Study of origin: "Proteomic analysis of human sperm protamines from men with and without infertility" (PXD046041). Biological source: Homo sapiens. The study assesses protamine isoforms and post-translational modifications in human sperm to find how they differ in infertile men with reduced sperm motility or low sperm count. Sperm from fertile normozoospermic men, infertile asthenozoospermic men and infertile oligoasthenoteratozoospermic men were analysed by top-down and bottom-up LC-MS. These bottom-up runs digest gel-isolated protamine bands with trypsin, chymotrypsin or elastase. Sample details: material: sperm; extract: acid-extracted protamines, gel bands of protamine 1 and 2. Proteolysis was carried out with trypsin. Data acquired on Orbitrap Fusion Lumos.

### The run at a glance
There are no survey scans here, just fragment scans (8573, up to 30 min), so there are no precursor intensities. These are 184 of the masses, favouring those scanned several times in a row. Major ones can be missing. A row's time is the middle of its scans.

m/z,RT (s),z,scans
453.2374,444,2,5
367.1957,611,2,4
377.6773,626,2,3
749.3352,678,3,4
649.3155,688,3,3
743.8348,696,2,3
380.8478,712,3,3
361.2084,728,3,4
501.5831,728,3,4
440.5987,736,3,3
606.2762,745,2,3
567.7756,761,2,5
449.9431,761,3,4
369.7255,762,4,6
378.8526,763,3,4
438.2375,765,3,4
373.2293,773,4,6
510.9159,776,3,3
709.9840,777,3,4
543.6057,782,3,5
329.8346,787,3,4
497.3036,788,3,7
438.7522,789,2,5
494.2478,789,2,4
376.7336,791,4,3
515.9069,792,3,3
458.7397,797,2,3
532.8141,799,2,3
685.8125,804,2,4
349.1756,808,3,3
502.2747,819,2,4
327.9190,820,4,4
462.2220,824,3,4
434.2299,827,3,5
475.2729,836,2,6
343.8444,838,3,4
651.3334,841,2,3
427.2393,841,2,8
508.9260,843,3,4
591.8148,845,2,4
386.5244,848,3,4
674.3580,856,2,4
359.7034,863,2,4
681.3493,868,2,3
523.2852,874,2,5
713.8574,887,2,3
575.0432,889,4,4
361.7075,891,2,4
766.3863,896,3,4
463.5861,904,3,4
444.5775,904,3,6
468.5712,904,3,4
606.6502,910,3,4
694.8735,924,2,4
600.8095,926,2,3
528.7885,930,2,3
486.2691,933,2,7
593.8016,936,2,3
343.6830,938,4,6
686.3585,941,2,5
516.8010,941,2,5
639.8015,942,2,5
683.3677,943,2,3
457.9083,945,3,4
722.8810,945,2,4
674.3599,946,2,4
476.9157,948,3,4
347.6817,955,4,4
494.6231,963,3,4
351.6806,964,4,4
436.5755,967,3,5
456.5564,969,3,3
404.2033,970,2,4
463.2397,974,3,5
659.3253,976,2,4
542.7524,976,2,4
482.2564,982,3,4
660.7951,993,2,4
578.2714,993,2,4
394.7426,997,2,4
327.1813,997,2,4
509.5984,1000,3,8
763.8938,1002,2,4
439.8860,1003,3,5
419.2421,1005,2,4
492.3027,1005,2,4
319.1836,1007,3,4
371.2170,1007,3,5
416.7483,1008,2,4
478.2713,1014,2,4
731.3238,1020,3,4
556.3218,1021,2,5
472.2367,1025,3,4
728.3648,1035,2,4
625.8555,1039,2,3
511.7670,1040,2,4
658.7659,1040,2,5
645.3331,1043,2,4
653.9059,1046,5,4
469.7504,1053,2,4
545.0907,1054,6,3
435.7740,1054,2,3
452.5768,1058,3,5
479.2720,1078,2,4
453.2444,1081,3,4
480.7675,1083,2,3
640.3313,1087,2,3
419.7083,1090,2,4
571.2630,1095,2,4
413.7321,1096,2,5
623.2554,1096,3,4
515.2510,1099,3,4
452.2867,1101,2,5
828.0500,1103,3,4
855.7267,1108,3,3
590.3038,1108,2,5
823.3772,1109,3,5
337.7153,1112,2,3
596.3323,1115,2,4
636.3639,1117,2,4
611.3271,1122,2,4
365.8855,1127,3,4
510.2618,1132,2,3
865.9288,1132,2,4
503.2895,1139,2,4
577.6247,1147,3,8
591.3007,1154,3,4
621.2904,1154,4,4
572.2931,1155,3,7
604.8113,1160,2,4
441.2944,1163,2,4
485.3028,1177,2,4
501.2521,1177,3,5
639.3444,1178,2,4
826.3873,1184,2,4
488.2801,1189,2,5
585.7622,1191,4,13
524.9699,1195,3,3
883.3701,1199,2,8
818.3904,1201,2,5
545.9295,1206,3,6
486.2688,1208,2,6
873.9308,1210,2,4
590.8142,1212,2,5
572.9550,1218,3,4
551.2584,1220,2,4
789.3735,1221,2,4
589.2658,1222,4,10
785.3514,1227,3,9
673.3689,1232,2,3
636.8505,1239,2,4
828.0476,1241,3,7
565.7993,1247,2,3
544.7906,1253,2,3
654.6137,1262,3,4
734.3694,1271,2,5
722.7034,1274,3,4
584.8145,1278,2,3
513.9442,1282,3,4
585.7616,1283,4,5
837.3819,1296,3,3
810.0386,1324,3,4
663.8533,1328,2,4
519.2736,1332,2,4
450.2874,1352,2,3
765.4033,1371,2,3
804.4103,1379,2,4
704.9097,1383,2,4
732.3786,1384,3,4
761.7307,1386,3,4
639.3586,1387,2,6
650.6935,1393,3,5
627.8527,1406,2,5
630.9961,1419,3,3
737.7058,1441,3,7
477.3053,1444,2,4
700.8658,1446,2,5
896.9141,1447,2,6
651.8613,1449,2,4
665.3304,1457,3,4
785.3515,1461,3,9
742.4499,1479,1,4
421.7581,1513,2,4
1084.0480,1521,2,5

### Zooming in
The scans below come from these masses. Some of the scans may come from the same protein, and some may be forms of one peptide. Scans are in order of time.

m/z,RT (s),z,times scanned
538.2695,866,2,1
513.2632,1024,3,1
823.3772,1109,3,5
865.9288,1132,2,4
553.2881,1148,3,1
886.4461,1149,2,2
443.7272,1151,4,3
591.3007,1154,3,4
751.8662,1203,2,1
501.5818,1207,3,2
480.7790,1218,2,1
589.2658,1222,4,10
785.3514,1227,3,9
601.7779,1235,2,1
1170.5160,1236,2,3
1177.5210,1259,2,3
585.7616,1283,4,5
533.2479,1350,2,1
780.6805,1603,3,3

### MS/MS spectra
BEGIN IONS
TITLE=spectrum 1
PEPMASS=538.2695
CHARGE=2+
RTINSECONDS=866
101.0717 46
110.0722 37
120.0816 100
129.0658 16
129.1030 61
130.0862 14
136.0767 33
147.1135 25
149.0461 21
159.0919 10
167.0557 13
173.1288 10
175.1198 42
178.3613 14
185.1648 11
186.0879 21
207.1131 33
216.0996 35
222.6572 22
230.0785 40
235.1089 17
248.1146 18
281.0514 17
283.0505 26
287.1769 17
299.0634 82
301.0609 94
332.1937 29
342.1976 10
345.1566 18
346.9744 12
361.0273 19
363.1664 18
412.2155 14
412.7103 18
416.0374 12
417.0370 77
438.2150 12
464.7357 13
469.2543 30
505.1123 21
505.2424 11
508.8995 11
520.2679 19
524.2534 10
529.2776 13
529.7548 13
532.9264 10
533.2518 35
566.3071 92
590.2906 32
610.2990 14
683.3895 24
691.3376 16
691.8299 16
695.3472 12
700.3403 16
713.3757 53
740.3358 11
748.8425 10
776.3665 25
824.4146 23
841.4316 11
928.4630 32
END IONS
Annotated peaks:
  101.07 imm Q
  110.07 imm H
  120.08 imm F
  129.10 y(1)-H2O
  130.09 y(1)-NH3
  147.11 y(1)
  207.11 a(2)
  235.11 b(2)
  332.19 y(3)
  345.16 b(3)-H2O
  363.17 b(3)
  412.71 y(7)-NH3^2
  464.74 y(8)^2
  469.25 y(4)
  529.75 precursor-NH3^2
  566.31 y(5)
  713.38 y(6)
  824.41 y(7)-NH3
  841.43 y(7)
  928.46 y(8)
Rank 1: FSQFPHGQK
How sure: 99%

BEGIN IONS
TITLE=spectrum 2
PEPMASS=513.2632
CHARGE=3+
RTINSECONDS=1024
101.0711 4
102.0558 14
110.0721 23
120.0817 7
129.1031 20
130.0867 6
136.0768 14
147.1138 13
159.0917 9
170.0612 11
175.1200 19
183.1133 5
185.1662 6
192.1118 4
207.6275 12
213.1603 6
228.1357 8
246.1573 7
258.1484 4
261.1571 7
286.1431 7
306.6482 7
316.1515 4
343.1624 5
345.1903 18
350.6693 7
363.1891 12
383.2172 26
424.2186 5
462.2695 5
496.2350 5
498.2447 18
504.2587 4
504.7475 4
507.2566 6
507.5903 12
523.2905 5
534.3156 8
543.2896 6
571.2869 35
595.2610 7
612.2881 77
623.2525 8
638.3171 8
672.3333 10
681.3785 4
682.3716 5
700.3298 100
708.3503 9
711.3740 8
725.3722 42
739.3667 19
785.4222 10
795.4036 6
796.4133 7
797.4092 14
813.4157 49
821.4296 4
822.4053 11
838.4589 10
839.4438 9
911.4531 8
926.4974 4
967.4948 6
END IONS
Annotated peaks:
  102.06 imm E
  110.07 imm H
  175.12 y(1)
  192.11 y(3)^2
  228.14 int. LN
  246.16 y(2)
  286.14 int. TSP
  306.65 y(5)^2
  343.16 int. LND
  345.19 b(3)
  350.67 b(6)^2
  363.19 y(6)^2
  383.22 y(3)
  498.24 y(4)
  507.26 precursor-H2O^3
  507.59 precursor-NH3^3
  543.29 a(5)
  571.29 b(5)
  595.26 y(5)-NH3
  612.29 y(5)
  672.33 a(6)
  700.33 b(6)
  708.35 y(6)-NH3
  725.37 y(6)
  785.42 a(7)
  795.40 b(7)-H2O
  813.42 b(7)
  821.43 y(7)-NH3
  838.46 y(7)
  926.50 b(8)
  967.49 y(8)
Rank 1: RTSPEELLNDHAR
How sure: 99%

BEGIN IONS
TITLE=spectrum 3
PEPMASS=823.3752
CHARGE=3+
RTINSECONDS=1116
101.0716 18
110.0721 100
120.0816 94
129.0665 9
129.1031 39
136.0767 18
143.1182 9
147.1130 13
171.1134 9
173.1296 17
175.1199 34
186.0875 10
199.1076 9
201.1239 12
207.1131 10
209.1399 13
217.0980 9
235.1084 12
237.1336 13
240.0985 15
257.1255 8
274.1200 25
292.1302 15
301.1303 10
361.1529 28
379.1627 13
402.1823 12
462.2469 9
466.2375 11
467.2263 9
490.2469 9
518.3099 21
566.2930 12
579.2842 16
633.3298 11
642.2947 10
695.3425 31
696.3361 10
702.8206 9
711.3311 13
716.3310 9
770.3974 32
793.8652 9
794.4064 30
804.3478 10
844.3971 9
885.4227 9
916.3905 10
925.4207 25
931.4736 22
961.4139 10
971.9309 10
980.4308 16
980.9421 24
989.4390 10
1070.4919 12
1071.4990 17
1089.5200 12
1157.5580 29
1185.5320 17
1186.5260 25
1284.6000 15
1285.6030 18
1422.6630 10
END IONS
Annotated peaks:
  101.07 imm Q
  110.07 imm H
  120.08 imm F
  129.10 y(1)-H2O
  136.08 imm Y
  147.11 y(1)
  173.13 int. SI-CO
  186.09 int. AN
  201.12 int. SI
  207.11 int. SF-CO
  209.14 int. HV-CO
  217.10 int. SF-H2O
  235.11 int. SF
  237.13 int. HV
  274.12 b(3)-H2O
  292.13 b(3)
  301.13 int. YH
  361.15 b(4)-H2O
  379.16 b(4)
  518.31 y(4)
  633.33 y(5)
  702.82 y(12)-NH3^2
  711.33 y(12)^2
  770.40 y(6)
  885.42 y(7)
  980.43 y(16)-NH3^2
  1070.49 y(9)
  1185.53 y(10)
  1284.60 y(11)
  1285.60 y(11) M+1
Rank 1: GSFSIQYTYHVDANDHDQSRK
How sure: 99%

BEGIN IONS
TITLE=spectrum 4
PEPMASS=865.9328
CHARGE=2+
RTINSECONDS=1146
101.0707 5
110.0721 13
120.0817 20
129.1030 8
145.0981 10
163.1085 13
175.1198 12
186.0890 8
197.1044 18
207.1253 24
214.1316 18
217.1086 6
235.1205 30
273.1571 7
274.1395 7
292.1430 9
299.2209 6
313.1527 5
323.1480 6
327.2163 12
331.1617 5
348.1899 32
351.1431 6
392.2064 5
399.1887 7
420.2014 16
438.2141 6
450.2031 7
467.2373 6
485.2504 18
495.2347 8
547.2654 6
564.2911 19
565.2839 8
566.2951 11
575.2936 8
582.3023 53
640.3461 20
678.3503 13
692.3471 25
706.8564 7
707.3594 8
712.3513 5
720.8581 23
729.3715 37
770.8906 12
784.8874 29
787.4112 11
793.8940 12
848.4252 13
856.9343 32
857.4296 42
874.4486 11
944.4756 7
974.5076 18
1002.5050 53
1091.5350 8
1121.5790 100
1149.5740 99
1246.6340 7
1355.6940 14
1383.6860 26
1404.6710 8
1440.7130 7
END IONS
Annotated peaks: none made
Rank 1: no confident match

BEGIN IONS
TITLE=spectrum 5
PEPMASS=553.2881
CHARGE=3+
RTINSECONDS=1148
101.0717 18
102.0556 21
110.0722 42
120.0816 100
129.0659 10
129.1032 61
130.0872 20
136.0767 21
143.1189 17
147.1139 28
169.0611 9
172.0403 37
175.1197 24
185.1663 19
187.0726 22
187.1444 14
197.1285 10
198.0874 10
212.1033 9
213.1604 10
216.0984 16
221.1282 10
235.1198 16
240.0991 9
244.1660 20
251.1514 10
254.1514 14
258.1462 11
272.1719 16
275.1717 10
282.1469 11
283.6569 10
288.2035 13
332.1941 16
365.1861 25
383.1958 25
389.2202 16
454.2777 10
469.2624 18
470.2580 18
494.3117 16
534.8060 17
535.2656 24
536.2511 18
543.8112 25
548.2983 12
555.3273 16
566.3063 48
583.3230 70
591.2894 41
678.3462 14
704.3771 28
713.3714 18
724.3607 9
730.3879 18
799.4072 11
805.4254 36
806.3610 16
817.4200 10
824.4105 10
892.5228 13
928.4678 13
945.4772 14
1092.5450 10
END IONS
Against scan 1, this peptide measures about 582.32 Da heavier. Recurring here: scan 1's y(1), y(3), y(5), y(6) and y(8). Shifted by that mass: that scan's b(2) to 817.42 (b(7) here), b(3) to 945.48 (b(8) here).
Annotated peaks:
  101.07 imm Q
  102.06 imm E
  110.07 imm H
  120.08 imm F
  129.10 y(1)-H2O
  130.09 y(1)-NH3
  147.11 y(1)
  175.12 b(3)-H2O^2
  258.15 y(2)-NH3
  275.17 y(2)
  283.66 y(5)^2
  332.19 y(3)
  454.28 b(4)
  555.33 a(5)
  566.31 y(5)
  583.32 b(5)
  713.37 y(6)
  730.39 b(6)
  799.41 b(7)-H2O
  817.42 b(7)
  824.41 y(7)-NH3
  928.47 y(8)
  945.48 b(8)
  1092.55 b(9)
Rank 1: RLPSEFSQFPHGQK
How sure: 99%

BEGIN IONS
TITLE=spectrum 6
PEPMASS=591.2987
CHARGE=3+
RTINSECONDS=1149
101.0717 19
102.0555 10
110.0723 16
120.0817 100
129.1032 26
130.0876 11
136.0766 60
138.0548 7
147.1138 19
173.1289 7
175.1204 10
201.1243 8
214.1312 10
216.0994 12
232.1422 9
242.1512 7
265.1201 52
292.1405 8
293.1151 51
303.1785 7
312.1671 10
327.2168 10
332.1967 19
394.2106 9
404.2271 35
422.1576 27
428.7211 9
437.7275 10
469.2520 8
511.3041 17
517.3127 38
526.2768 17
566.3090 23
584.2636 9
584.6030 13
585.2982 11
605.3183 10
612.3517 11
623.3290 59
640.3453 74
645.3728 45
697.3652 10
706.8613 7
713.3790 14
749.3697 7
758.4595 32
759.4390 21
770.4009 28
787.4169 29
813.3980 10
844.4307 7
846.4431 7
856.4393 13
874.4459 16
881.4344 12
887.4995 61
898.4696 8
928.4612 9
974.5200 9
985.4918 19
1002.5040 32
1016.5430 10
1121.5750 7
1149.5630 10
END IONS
Annotated peaks:
  101.07 imm Q
  102.06 imm E
  110.07 imm H
  120.08 imm F
  129.10 y(1)-H2O
  130.09 y(1)-NH3
  147.11 y(1)
  214.13 b(2)
  216.10 int. SQ
  292.14 int. PH[Carbamidomethyl]
  312.17 y(5)^2
  327.22 b(3)
  332.20 y(3)
  394.21 b(7)^2
  428.72 b(8)-H2O^2
  437.73 b(8)^2
  511.30 b(5)
  526.28 y(4)
  585.30 precursor-H2O^3
  612.35 a(6)
  623.33 y(5)
  640.35 b(6)
  749.37 b(13)^2
  770.40 y(6)
  787.42 b(7)
  813.40 b(14)^2
  856.44 b(8)-H2O
  874.45 b(8)
  881.43 y(7)-NH3
  898.47 y(7)
  985.49 y(8)
  1002.50 b(9)
  1121.58 a(10)
  1149.56 b(10)
Rank 1: GRLPSEFSQFPH[Carbamidomethyl]GQK
How sure: 75%

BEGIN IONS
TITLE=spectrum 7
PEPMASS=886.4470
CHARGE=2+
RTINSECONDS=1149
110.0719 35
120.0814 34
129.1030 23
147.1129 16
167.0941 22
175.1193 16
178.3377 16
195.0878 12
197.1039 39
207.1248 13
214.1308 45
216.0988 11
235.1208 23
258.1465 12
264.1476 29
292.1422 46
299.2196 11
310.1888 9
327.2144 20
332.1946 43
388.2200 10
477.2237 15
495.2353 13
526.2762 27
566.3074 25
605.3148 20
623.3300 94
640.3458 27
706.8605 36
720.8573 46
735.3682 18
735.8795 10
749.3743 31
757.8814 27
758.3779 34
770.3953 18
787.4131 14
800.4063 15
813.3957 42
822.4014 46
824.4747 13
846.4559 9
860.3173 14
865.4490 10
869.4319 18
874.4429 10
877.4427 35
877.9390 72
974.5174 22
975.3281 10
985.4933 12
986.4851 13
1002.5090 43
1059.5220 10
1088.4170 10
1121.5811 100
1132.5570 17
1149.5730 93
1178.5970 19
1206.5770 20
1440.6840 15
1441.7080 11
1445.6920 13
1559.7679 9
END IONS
Annotated peaks:
  110.07 imm H
  120.08 imm F
  129.10 y(1)-H2O
  147.11 y(1)
  197.10 b(2)-NH3
  214.13 b(2)
  216.10 int. SQ
  258.15 y(2)-NH3
  264.15 int. PH[Carbamidomethyl]-CO
  292.14 int. PH[Carbamidomethyl]
  299.22 a(3)
  310.19 b(3)-NH3
  327.21 b(3)
  332.19 y(3)
  477.22 int. PH[Carbamidomethyl]GQ
  526.28 y(4)
  623.33 y(5)
  640.35 b(6)
  720.86 b(12)^2
  749.37 b(13)^2
  770.40 y(6)
  787.41 b(7)
  813.40 b(14)^2
  846.46 a(8)
  874.44 b(8)
  877.44 precursor-H2O^2
  877.94 precursor-NH3^2
  985.49 y(8)
  1002.51 b(9)
  1121.58 a(10)
  1132.56 y(9)
  1149.57 b(10)
  1440.68 b(12)
  1445.69 y(12)
Rank 1: GRLPSEFSQFPH[Carbamidomethyl]GQK
How sure: 90%

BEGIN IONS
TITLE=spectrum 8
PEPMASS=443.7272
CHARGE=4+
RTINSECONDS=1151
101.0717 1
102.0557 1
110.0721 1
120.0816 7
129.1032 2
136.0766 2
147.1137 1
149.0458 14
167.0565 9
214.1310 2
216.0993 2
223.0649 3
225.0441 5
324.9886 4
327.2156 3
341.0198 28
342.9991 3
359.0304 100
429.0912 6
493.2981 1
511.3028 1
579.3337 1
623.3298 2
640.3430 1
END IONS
Annotated peaks:
  101.07 imm Q
  102.06 imm E
  110.07 imm H
  120.08 imm F
  129.10 y(1)-H2O
  147.11 y(1)
  214.13 b(2)
  327.22 b(3)
  511.30 b(5)
  623.33 y(5)
  640.34 b(6)
Rank 1: GRLPSEFSQFPH[Carbamidomethyl]GQK
How sure: 35%

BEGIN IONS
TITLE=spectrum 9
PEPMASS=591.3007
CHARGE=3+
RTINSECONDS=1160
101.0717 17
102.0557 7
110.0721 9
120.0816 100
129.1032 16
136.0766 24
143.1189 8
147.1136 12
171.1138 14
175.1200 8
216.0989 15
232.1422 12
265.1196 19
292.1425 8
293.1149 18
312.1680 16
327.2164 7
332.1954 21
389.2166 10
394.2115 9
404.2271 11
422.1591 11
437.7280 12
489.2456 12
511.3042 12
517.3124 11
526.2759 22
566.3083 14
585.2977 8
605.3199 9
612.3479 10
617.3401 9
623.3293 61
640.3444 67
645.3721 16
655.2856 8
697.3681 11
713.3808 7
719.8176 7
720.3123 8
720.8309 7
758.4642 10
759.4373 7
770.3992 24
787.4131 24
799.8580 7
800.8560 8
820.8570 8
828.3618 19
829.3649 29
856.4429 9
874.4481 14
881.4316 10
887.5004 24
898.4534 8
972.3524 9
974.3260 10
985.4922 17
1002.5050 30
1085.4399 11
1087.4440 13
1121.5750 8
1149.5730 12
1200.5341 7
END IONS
Same neutral mass as scan 7, at another charge and at about the same time. The peaks in common include that scan's b(9), b(10), y(1), y(3), y(4), y(5), y(6) and y(8).
Annotated peaks:
  101.07 imm Q
  102.06 imm E
  110.07 imm H
  120.08 imm F
  129.10 y(1)-H2O
  147.11 y(1)
  216.10 int. SQ
  292.14 int. PH[Carbamidomethyl]
  312.17 y(5)^2
  327.22 b(3)
  332.20 y(3)
  394.21 b(7)^2
  437.73 b(8)^2
  511.30 b(5)
  526.28 y(4)
  585.30 precursor-H2O^3
  612.35 a(6)
  623.33 y(5)
  640.34 b(6)
  770.40 y(6)
  787.41 b(7)
  856.44 b(8)-H2O
  874.45 b(8)
  881.43 y(7)-NH3
  898.45 y(7)
  985.49 y(8)
  1002.51 b(9)
  1121.58 a(10)
  1149.57 b(10)
Rank 1: GRLPSEFSQFPH[Carbamidomethyl]GQK
How sure: 65%

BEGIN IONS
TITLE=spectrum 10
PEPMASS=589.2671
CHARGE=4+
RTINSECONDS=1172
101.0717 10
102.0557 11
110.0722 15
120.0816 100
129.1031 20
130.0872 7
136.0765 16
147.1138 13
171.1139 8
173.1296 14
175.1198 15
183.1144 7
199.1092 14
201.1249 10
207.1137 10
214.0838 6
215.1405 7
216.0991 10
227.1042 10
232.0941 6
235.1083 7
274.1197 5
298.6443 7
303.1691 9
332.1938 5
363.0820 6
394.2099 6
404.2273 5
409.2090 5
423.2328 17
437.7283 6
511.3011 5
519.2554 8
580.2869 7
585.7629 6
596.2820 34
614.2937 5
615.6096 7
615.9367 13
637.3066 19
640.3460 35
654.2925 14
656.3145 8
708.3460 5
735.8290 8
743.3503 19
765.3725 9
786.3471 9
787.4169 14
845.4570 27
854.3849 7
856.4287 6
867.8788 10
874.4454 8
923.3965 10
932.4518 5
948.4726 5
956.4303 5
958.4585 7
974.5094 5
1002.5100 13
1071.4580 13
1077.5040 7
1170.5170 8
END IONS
Annotated peaks: none made
Rank 1: unidentified

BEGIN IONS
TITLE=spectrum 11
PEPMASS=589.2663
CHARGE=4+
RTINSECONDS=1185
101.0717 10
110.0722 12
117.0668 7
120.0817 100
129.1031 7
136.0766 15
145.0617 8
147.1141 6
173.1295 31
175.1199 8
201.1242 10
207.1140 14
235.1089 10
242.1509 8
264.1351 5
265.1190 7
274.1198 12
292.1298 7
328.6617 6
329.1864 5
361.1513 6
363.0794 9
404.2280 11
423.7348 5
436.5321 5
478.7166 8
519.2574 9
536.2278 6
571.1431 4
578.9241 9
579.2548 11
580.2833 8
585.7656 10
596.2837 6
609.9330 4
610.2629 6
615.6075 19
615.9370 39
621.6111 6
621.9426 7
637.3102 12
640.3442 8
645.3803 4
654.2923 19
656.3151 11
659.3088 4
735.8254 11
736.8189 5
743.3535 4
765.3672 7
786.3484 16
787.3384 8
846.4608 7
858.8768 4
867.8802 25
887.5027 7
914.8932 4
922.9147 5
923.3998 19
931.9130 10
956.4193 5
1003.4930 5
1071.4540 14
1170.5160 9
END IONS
Against scan 3, the neutral mass is about 114.07 Da lighter. Recurring here: that scan's b(3). Shifted by that mass: that scan's y(5) to 519.26 (y(4) here), y(6) to 656.32 (y(5) here), y(9) to 956.42 (y(8) here), y(10) to 1071.45 (y(9) here), y(11) to 1170.52 (y(10) here).
Annotated peaks:
  101.07 imm Q
  110.07 imm H
  117.07 a(2)
  120.08 imm F
  136.08 imm Y
  145.06 b(2)
  173.13 int. SI-CO
  175.12 y(1)
  201.12 int. SI
  207.11 int. SF-CO
  235.11 int. SF
  242.15 int. IQ
  264.14 a(3)
  265.12 int. YT
  274.12 b(3)-H2O
  292.13 b(3)
  328.66 y(5)^2
  329.19 int. SIQ
  361.15 b(4)-H2O
  436.53 y(11)^3
  478.72 y(8)^2
  519.26 y(4)
  536.23 y(9)^2
  578.92 y(14)^3
  579.25 y(14)^3 M+1
  585.77 y(10)^2
  621.61 y(15)^3
  621.94 y(15)^3 M+1
  654.29 y(11)^2
  656.32 y(5)
  659.31 y(16)^3
  735.83 y(12)^2
  765.37 b(7)-H2O
  786.35 y(13)^2
  858.88 y(14)-H2O^2
  867.88 y(14)^2
  922.91 y(15)-H2O^2
  923.40 y(15)-NH3^2
  931.91 y(15)^2
  956.42 y(8)
  1071.45 y(9)
  1170.52 y(10)
Rank 1: GSFSIQYTYHVDANDHD[Methyl]QSR
How sure: 70%
Alternative assignments: GSFSIQYTYHVDANDHDQSR[Methyl] (confidence 10%)

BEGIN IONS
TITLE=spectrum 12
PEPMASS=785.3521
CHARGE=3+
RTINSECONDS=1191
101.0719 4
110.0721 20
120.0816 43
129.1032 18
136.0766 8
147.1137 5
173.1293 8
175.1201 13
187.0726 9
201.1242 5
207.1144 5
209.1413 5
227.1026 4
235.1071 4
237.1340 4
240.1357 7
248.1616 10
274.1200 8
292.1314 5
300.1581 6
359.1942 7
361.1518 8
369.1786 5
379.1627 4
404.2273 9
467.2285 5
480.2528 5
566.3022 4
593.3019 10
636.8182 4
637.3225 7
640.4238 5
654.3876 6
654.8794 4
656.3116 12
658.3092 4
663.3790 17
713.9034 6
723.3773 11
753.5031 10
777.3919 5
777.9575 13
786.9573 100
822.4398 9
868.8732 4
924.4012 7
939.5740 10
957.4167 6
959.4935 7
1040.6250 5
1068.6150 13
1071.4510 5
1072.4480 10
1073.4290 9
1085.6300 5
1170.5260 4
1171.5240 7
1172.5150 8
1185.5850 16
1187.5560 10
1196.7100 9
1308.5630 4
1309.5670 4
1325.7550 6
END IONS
Annotated peaks: none made
Rank 1: no peptide assigned

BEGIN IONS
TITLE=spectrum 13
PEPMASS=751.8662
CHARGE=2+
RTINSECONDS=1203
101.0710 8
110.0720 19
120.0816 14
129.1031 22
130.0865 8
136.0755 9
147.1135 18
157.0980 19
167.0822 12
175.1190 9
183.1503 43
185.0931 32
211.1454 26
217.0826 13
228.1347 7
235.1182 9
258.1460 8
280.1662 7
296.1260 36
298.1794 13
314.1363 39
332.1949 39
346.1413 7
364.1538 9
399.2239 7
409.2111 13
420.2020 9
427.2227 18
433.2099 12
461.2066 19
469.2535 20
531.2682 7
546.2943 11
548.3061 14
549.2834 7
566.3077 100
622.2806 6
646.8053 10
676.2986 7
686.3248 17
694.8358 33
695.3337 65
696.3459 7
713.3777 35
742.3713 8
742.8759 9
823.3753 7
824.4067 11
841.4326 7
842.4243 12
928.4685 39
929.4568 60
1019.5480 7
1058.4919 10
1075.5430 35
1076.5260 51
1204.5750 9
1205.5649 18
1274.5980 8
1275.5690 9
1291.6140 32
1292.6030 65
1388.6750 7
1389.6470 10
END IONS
Compared with scan 5, the neutral mass is about 155.12 Da lighter. Recurring here: that scan's y(1), y(3), y(5) and y(6).
Annotated peaks:
  101.07 imm Q
  110.07 imm H
  120.08 imm F
  129.10 y(1)-H2O
  130.09 y(1)-NH3
  147.11 y(1)
  157.10 int. PS-CO
  167.08 int. PS-H2O
  183.15 a(2)
  185.09 int. PS
  211.15 b(2)
  217.08 int. SE
  258.15 y(2)-NH3
  280.17 b(3)-H2O
  296.13 int. PSE-H2O
  298.18 b(3)
  314.14 int. PSE
  332.19 y(3)
  346.14 int. SEF-H2O
  364.15 int. SEF
  399.22 a(4)
  409.21 b(4)-H2O
  420.20 int. PHGQ
  427.22 b(4)
  461.21 int. PSEF
  469.25 y(4)
  549.28 y(5)-NH3
  566.31 y(5)
  646.81 y(11)^2
  686.32 y(12)-H2O^2
  695.33 y(12)^2
  696.35 y(6)-NH3
  713.38 y(6)
  742.88 precursor-H2O^2
  842.42 y(7)
  929.46 y(8)
  1076.53 y(9)
  1205.56 y(10)
  1274.60 y(11)-H2O
  1275.57 y(11)-NH3
  1292.60 y(11)
  1389.65 y(12)
Rank 1: LPSEFSQ[Deamidated]FPHGQK
How sure: 98%

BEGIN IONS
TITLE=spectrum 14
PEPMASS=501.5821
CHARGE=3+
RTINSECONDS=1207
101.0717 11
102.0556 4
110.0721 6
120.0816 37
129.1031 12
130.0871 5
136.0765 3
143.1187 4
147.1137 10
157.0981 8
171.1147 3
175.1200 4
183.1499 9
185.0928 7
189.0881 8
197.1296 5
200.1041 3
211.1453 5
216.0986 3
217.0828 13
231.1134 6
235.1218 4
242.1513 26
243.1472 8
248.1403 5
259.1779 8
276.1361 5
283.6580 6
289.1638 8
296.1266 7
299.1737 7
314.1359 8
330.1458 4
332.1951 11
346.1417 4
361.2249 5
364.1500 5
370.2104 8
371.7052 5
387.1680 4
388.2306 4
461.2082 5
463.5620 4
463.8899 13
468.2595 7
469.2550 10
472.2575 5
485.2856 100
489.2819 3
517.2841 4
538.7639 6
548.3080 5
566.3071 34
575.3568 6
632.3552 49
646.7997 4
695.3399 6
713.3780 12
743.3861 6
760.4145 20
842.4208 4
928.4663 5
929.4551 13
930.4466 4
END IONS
The same neutral mass as scan 13, in a different charge state and at about the same time. The peaks in common include scan 13's y(1), y(3), y(4), y(5), y(6), y(7), y(8) and y(11)^2.
Annotated peaks:
  101.07 imm Q
  102.06 imm E
  110.07 imm H
  120.08 imm F
  129.10 y(1)-H2O
  130.09 y(1)-NH3
  147.11 y(1)
  183.15 a(2)
  211.15 b(2)
  283.66 y(5)^2
  296.13 int. PSE-H2O
  314.14 int. PSE
  332.20 y(3)
  346.14 int. SEF-H2O
  364.15 int. SEF
  461.21 int. PSEF
  463.89 y(12)^3
  469.26 y(4)
  538.76 y(9)^2
  566.31 y(5)
  646.80 y(11)^2
  713.38 y(6)
  842.42 y(7)
  929.46 y(8)
Rank 1: LPSEFSQ[Deamidated]FPHGQK
How sure: 99%

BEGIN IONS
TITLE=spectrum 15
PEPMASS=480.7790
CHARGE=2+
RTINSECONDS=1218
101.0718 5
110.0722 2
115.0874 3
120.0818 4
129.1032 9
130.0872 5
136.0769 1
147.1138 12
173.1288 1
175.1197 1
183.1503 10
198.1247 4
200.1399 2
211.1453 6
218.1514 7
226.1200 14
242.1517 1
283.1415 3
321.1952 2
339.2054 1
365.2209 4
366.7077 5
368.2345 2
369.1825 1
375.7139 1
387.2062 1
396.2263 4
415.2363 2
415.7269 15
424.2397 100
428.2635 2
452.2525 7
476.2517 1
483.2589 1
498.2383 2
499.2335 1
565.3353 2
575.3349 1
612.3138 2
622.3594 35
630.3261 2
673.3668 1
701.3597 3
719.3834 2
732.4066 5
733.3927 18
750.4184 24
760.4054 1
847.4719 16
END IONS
Annotated peaks:
  101.07 imm Q
  120.08 imm F
  129.10 y(1)-H2O
  130.09 y(1)-NH3
  147.11 y(1)
  183.15 a(2)
  198.12 int. PQ-CO
  200.14 y(2)-H2O
  211.15 b(2)
  218.15 y(2)
  226.12 int. PQ
  283.14 int. PQG
  321.20 b(3)-H2O
  339.21 b(3)
  365.22 y(3)
  366.71 y(7)-H2O^2
  368.23 a(4)
  375.71 y(7)^2
  396.23 b(4)
  415.24 y(8)-H2O^2
  415.73 y(8)-NH3^2
  424.24 y(8)^2
  452.25 y(4)
  483.26 int. PQGLS
  565.34 y(5)
  622.36 y(6)
  630.33 int. PQGLSF
  732.41 y(7)-H2O
  733.39 y(7)-NH3
  750.42 y(7)
  847.47 y(8)
Rank 1: LPQGLSFAK
How sure: 99%

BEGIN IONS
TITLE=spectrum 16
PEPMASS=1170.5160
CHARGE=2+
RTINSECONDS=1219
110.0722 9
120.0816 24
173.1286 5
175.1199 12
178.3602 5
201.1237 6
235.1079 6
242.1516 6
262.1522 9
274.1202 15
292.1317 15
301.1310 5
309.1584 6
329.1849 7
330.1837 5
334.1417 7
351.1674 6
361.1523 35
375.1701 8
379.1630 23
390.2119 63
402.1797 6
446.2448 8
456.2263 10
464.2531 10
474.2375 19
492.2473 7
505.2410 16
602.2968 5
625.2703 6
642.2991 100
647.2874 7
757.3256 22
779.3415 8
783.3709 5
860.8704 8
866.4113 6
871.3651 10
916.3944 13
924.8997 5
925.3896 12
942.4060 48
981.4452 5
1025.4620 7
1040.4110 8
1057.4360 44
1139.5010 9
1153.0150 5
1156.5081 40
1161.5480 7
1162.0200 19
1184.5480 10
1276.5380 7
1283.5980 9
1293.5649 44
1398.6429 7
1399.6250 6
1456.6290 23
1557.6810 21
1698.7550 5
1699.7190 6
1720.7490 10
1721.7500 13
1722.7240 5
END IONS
Relative to scan 3, the neutral mass is about 128.09 Da lighter. The peaks in common include scan 3's b(3) and b(4). Shifted by that mass: scan 3's y(5) to 505.24 (y(4) here), y(6) to 642.30 (y(5) here), y(7) to 757.33 (y(6) here), y(9) to 942.41 (y(8) here), y(10) to 1057.44 (y(9) here).
Annotated peaks:
  110.07 imm H
  120.08 imm F
  173.13 int. SI-CO
  175.12 y(1)
  201.12 int. SI
  235.11 int. SF
  242.15 int. IQ
  262.15 y(2)
  274.12 b(3)-H2O
  292.13 b(3)
  301.13 int. YH
  329.18 int. SIQ
  351.17 a(4)
  361.15 b(4)-H2O
  379.16 b(4)
  390.21 y(3)
  402.18 int. TYH
  464.25 a(5)
  474.24 b(5)-H2O
  492.25 b(5)
  505.24 y(4)
  602.30 b(6)-H2O
  625.27 y(5)-NH3
  642.30 y(5)
  647.29 y(11)^2
  757.33 y(6)
  779.34 y(13)^2
  783.37 b(7)
  860.87 y(14)^2
  866.41 b(8)-H2O
  871.37 y(7)
  916.39 y(15)-NH3^2
  924.90 y(15)^2
  925.39 y(8)-NH3
  942.41 y(8)
  981.45 y(16)^2
  1040.41 y(9)-NH3
  1057.44 y(9)
  1156.51 y(10)
  1162.02 precursor-NH3^2
  1184.55 b(10)
  1276.54 y(11)-NH3
  1283.60 b(11)
  1293.56 y(11)
  1398.64 b(12)
  1456.63 y(12)
  1557.68 y(13)
  1698.76 b(15)
  1720.75 y(14)
  1721.75 y(14) M+1
Rank 1: GSFSIQYTYHVDANDHDQSR
How sure: 99%

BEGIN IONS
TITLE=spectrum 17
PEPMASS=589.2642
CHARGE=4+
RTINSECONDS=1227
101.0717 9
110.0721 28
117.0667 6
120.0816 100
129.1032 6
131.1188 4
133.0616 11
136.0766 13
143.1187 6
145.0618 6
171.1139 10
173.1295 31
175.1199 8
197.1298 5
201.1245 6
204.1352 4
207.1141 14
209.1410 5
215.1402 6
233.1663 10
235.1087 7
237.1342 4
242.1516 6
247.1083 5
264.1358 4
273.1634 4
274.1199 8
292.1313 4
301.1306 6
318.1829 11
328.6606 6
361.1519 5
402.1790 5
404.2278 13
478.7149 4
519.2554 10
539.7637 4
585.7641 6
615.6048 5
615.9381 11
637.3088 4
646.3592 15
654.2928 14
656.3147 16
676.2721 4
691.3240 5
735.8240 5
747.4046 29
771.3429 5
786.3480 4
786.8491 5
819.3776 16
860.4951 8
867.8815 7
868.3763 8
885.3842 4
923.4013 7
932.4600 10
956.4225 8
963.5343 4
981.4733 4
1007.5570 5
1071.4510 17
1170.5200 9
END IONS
Relative to scan 16, this peptide measures about 14.01 Da heavier. Shared peaks include scan 16's b(3) and y(1). Moved by the same mass: that scan's y(4) to 519.26, y(5) to 656.31, y(6) to 771.34, y(7) to 885.38, y(8) to 956.42.
Annotated peaks:
  101.07 imm Q
  110.07 imm H
  117.07 a(2)
  120.08 imm F
  136.08 imm Y
  145.06 b(2)
  173.13 int. SI-CO
  175.12 y(1)
  201.12 int. SI
  207.11 int. SF-CO
  209.14 int. HV-CO
  235.11 int. SF
  237.13 int. HV
  242.15 int. IQ
  264.14 a(3)
  274.12 b(3)-H2O
  292.13 b(3)
  301.13 int. YH
  328.66 y(5)^2
  361.15 b(4)-H2O
  402.18 int. TYH
  478.71 y(8)^2
  519.26 y(4)
  585.76 y(10)^2
  654.29 y(11)^2
  656.31 y(5)
  735.82 y(12)^2
  771.34 y(6)
  786.35 y(13)^2
  786.85 y(13)^2 M+1
  867.88 y(14)^2
  868.38 y(14)^2 M+1
  885.38 y(7)
  923.40 y(15)-NH3^2
  956.42 y(8)
  1071.45 y(9)
  1170.52 y(10)
Rank 1: GSFSIQYTYHVDANDHD[Methyl]QSR
How sure: 65%
Alternative assignments: GSFSIQYTYHVDANDHDQSR[Methyl] (confidence 15%)

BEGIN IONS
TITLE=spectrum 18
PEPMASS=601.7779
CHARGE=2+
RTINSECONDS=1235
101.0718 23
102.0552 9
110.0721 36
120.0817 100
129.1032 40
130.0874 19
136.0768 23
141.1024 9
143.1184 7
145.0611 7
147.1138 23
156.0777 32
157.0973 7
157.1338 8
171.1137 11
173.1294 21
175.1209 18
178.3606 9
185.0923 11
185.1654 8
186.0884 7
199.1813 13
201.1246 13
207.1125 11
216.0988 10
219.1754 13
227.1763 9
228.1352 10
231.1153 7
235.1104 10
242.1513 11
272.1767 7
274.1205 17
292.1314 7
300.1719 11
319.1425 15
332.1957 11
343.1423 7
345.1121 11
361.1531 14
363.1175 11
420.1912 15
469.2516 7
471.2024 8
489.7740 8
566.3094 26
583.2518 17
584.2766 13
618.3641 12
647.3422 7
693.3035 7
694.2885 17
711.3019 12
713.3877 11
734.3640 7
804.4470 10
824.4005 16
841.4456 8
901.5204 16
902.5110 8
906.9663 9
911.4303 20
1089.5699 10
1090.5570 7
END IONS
Annotated peaks:
  101.07 imm Q
  110.07 imm H
  120.08 imm F
  136.08 imm Y
  145.06 b(2)
  156.08 y(1)
  274.12 b(3)-H2O
  292.13 b(3)
  319.14 y(2)
  361.15 b(4)-H2O
  420.19 y(3)
  583.25 y(4)
  693.30 y(5)-H2O
  694.29 y(5)-NH3
  824.40 y(6)
  911.43 y(7)
Rank 1: GSFSIQYTYH
How sure: 99%

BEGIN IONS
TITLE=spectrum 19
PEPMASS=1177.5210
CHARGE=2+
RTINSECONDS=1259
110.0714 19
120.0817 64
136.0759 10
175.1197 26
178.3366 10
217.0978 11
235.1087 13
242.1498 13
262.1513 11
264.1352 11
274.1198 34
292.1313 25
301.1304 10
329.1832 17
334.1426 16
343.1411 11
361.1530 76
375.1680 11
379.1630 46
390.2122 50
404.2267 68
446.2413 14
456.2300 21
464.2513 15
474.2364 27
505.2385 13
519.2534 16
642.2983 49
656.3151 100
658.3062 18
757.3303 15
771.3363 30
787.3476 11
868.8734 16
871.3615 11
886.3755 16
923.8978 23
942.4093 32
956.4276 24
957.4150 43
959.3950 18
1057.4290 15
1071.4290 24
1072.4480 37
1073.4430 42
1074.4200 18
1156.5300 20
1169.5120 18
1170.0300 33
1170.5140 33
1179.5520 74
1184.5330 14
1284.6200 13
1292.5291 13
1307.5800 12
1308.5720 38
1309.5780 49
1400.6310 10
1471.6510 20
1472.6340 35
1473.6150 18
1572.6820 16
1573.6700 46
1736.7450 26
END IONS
Annotated peaks: none made
Rank 1: unidentified

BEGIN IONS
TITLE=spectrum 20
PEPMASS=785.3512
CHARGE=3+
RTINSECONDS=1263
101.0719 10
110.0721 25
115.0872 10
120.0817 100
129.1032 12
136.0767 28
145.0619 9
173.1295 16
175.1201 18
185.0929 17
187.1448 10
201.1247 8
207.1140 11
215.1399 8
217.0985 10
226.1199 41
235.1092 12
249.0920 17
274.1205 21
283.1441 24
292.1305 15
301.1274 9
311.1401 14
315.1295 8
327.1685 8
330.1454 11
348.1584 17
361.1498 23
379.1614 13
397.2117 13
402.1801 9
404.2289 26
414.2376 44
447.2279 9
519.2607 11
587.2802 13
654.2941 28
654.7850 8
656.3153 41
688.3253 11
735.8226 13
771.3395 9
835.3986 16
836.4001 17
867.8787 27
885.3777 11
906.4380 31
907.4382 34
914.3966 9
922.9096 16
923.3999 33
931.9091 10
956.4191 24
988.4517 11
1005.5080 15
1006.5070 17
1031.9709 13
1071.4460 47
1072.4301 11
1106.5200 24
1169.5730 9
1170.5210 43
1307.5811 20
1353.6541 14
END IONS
Relative to scan 16, the neutral mass is about 14.01 Da heavier. The peaks in common include that scan's b(3), b(4) and y(1). Shifted by that mass: scan 16's y(4) to 519.26, y(5) to 656.32, y(6) to 771.34, y(7) to 885.38, y(8) to 956.42.
Annotated peaks:
  101.07 imm Q
  110.07 imm H
  120.08 imm F
  136.08 imm Y
  145.06 b(2)
  173.13 int. SI-CO
  175.12 y(1)
  201.12 int. SI
  207.11 int. SF-CO
  217.10 int. SF-H2O
  235.11 int. SF
  274.12 b(3)-H2O
  292.13 b(3)
  361.15 b(4)-H2O
  379.16 b(4)
  402.18 int. TYH
  519.26 y(4)
  654.29 y(11)^2
  656.32 y(5)
  735.82 y(12)^2
  771.34 y(6)
  867.88 y(14)^2
  885.38 y(7)
  922.91 y(15)-H2O^2
  923.40 y(15)-NH3^2
  931.91 y(15)^2
  956.42 y(8)
  988.45 y(16)^2
  1031.97 y(17)^2
  1071.45 y(9)
  1170.52 y(10)
  1307.58 y(11)
Rank 1: GSFSIQYTYHVDANDHD[Methyl]QSR
How sure: 75%
Alternative assignments: GSFSIQYTYHVDANDHDQSR[Methyl] (confidence 10%)

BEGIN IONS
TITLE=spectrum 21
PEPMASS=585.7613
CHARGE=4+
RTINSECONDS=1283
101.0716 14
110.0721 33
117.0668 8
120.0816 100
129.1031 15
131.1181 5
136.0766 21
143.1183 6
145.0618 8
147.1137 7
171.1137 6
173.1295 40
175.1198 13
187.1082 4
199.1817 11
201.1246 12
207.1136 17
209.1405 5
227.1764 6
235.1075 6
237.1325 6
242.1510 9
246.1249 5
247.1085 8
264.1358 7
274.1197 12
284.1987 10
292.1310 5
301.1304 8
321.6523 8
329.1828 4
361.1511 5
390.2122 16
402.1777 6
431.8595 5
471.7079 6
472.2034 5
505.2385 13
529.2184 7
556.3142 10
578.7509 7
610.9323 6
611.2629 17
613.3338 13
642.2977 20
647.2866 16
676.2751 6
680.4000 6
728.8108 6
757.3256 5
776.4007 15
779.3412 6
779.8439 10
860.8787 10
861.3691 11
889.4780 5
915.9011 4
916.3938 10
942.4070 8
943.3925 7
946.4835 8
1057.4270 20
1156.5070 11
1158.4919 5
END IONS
The same neutral mass as scan 16, at another charge. Shared peaks include scan 16's y(5), y(6), y(8), y(9), y(10), y(11)^2, y(13)^2 and y(14)^2.
Annotated peaks:
  101.07 imm Q
  110.07 imm H
  117.07 a(2)
  120.08 imm F
  136.08 imm Y
  145.06 b(2)
  173.13 int. SI-CO
  175.12 y(1)
  201.12 int. SI
  207.11 int. SF-CO
  235.11 int. SF
  242.15 int. IQ
  264.14 a(3)
  274.12 b(3)-H2O
  292.13 b(3)
  301.13 int. YH
  321.65 y(5)^2
  329.18 int. SIQ
  361.15 b(4)-H2O
  390.21 y(3)
  402.18 int. TYH
  431.86 y(11)^3
  471.71 y(8)^2
  505.24 y(4)
  529.22 y(9)^2
  578.75 y(10)^2
  642.30 y(5)
  647.29 y(11)^2
  728.81 y(12)^2
  757.33 y(6)
  779.34 y(13)^2
  779.84 y(13)^2 M+1
  860.88 y(14)^2
  915.90 y(15)-H2O^2
  916.39 y(15)-NH3^2
  942.41 y(8)
  1057.43 y(9)
  1156.51 y(10)
Rank 1: GSFSIQYTYHVDANDHDQSR
How sure: 99%

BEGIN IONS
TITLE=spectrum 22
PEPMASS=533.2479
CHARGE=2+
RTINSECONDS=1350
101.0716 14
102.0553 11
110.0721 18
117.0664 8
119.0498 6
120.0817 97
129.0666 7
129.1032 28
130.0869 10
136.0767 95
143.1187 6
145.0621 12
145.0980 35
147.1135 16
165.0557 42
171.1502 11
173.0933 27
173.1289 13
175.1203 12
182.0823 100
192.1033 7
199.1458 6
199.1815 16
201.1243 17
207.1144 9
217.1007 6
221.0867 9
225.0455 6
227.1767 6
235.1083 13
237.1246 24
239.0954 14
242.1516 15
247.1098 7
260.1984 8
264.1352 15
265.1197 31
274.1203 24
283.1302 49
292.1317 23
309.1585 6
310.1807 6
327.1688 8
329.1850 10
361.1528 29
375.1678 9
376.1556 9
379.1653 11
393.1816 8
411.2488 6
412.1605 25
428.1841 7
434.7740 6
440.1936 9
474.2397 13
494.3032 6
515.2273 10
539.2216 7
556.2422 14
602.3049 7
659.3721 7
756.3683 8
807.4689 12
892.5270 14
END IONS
Against scan 18, this peptide measures about 137.06 Da lighter. Recurring here: scan 18's b(2) and b(3). Shifted by that mass: that scan's y(2) to 182.08 (y(1) here), y(3) to 283.13 (y(2) here).
Annotated peaks:
  101.07 imm Q
  117.07 a(2)
  120.08 imm F
  136.08 imm Y
  145.06 b(2)
  173.13 int. SI-CO
  182.08 y(1)
  201.12 int. SI
  207.11 int. SF-CO
  217.10 int. SF-H2O
  235.11 int. SF
  242.15 int. IQ
  264.14 a(3)
  265.12 y(2)-H2O
  274.12 b(3)-H2O
  283.13 y(2)
  292.13 b(3)
  329.19 int. SIQ
  361.15 b(4)-H2O
  375.17 int. QYT-H2O
  379.17 b(4)
  393.18 int. QYT
  428.18 y(3)-H2O
  474.24 b(5)-H2O
  556.24 y(4)-H2O
  602.30 b(6)-H2O
  756.37 y(6)-H2O
Rank 1: GSFSIQYTY
How sure: 99%

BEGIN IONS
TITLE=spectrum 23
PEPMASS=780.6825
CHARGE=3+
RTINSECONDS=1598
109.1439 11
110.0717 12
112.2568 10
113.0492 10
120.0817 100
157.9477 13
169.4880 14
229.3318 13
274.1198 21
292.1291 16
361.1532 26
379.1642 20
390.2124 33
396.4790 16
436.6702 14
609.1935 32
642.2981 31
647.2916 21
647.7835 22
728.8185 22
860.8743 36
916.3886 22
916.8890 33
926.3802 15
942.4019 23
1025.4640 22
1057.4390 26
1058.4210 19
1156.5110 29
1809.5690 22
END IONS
Same neutral mass as scan 16, at another charge, but 6 min later. The peaks in common include that scan's b(4), y(3), y(5), y(8), y(9), y(10), y(11)^2 and y(14)^2.
Annotated peaks:
  110.07 imm H
  120.08 imm F
  274.12 b(3)-H2O
  292.13 b(3)
  361.15 b(4)-H2O
  379.16 b(4)
  390.21 y(3)
  642.30 y(5)
  647.29 y(11)^2
  728.82 y(12)^2
  860.87 y(14)^2
  916.39 y(15)-NH3^2
  916.89 y(15)-NH3^2 M+1
  942.40 y(8)
  1057.44 y(9)
  1156.51 y(10)
Rank 1: GSFSIQYTYHVDANDHDQSR
How sure: 99%

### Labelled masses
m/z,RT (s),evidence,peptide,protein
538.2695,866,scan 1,FSQFPHGQK,SEMG1
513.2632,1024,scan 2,RTSPEELLNDHAR,SPANXB1 (or a close relative)
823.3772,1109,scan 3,GSFSIQYTYHVDANDHDQSRK,SEMG1
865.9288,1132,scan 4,unknown,-
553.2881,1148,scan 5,RLPSEFSQFPHGQK,SEMG1
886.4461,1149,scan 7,GRLPSEFSQFPH[Carbamidomethyl]GQK,SEMG1
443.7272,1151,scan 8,GRLPSEFSQFPH[Carbamidomethyl]GQK (only a guess),"SEMG1, if the peptide is right"
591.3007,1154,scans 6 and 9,GRLPSEFSQFPH[Carbamidomethyl]GQK (uncertain),"SEMG1, if the peptide is right"
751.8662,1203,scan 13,LPSEFSQ[Deamidated]FPHGQK,SEMG1
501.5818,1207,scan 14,LPSEFSQ[Deamidated]FPHGQK,SEMG1
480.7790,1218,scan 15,LPQGLSFAK,ACR
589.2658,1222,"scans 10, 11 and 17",GSFSIQYTYHVDANDHD[Methyl]QSR (site uncertain),SEMG1
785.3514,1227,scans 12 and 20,GSFSIQYTYHVDANDHD[Methyl]QSR (site uncertain),SEMG1
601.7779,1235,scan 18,GSFSIQYTYH,SEMG1
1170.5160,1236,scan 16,GSFSIQYTYHVDANDHDQSR,SEMG1
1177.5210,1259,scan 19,unknown,-
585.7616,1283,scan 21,GSFSIQYTYHVDANDHDQSR,SEMG1
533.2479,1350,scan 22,GSFSIQYTY,SEMG1
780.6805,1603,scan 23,GSFSIQYTYHVDANDHDQSR,SEMG1

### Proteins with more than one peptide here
- Scans 1, 3, 5, 7, 11, 13, 14, 16, 18, 20, 21, 22 and 23: 8 peptides of Semenogelin-1 (SEMG1, P04279). These scans cover residues 30-44 and 61-81 of its 462 residues. Scans 6, 8, 9 and 17 may belong here too.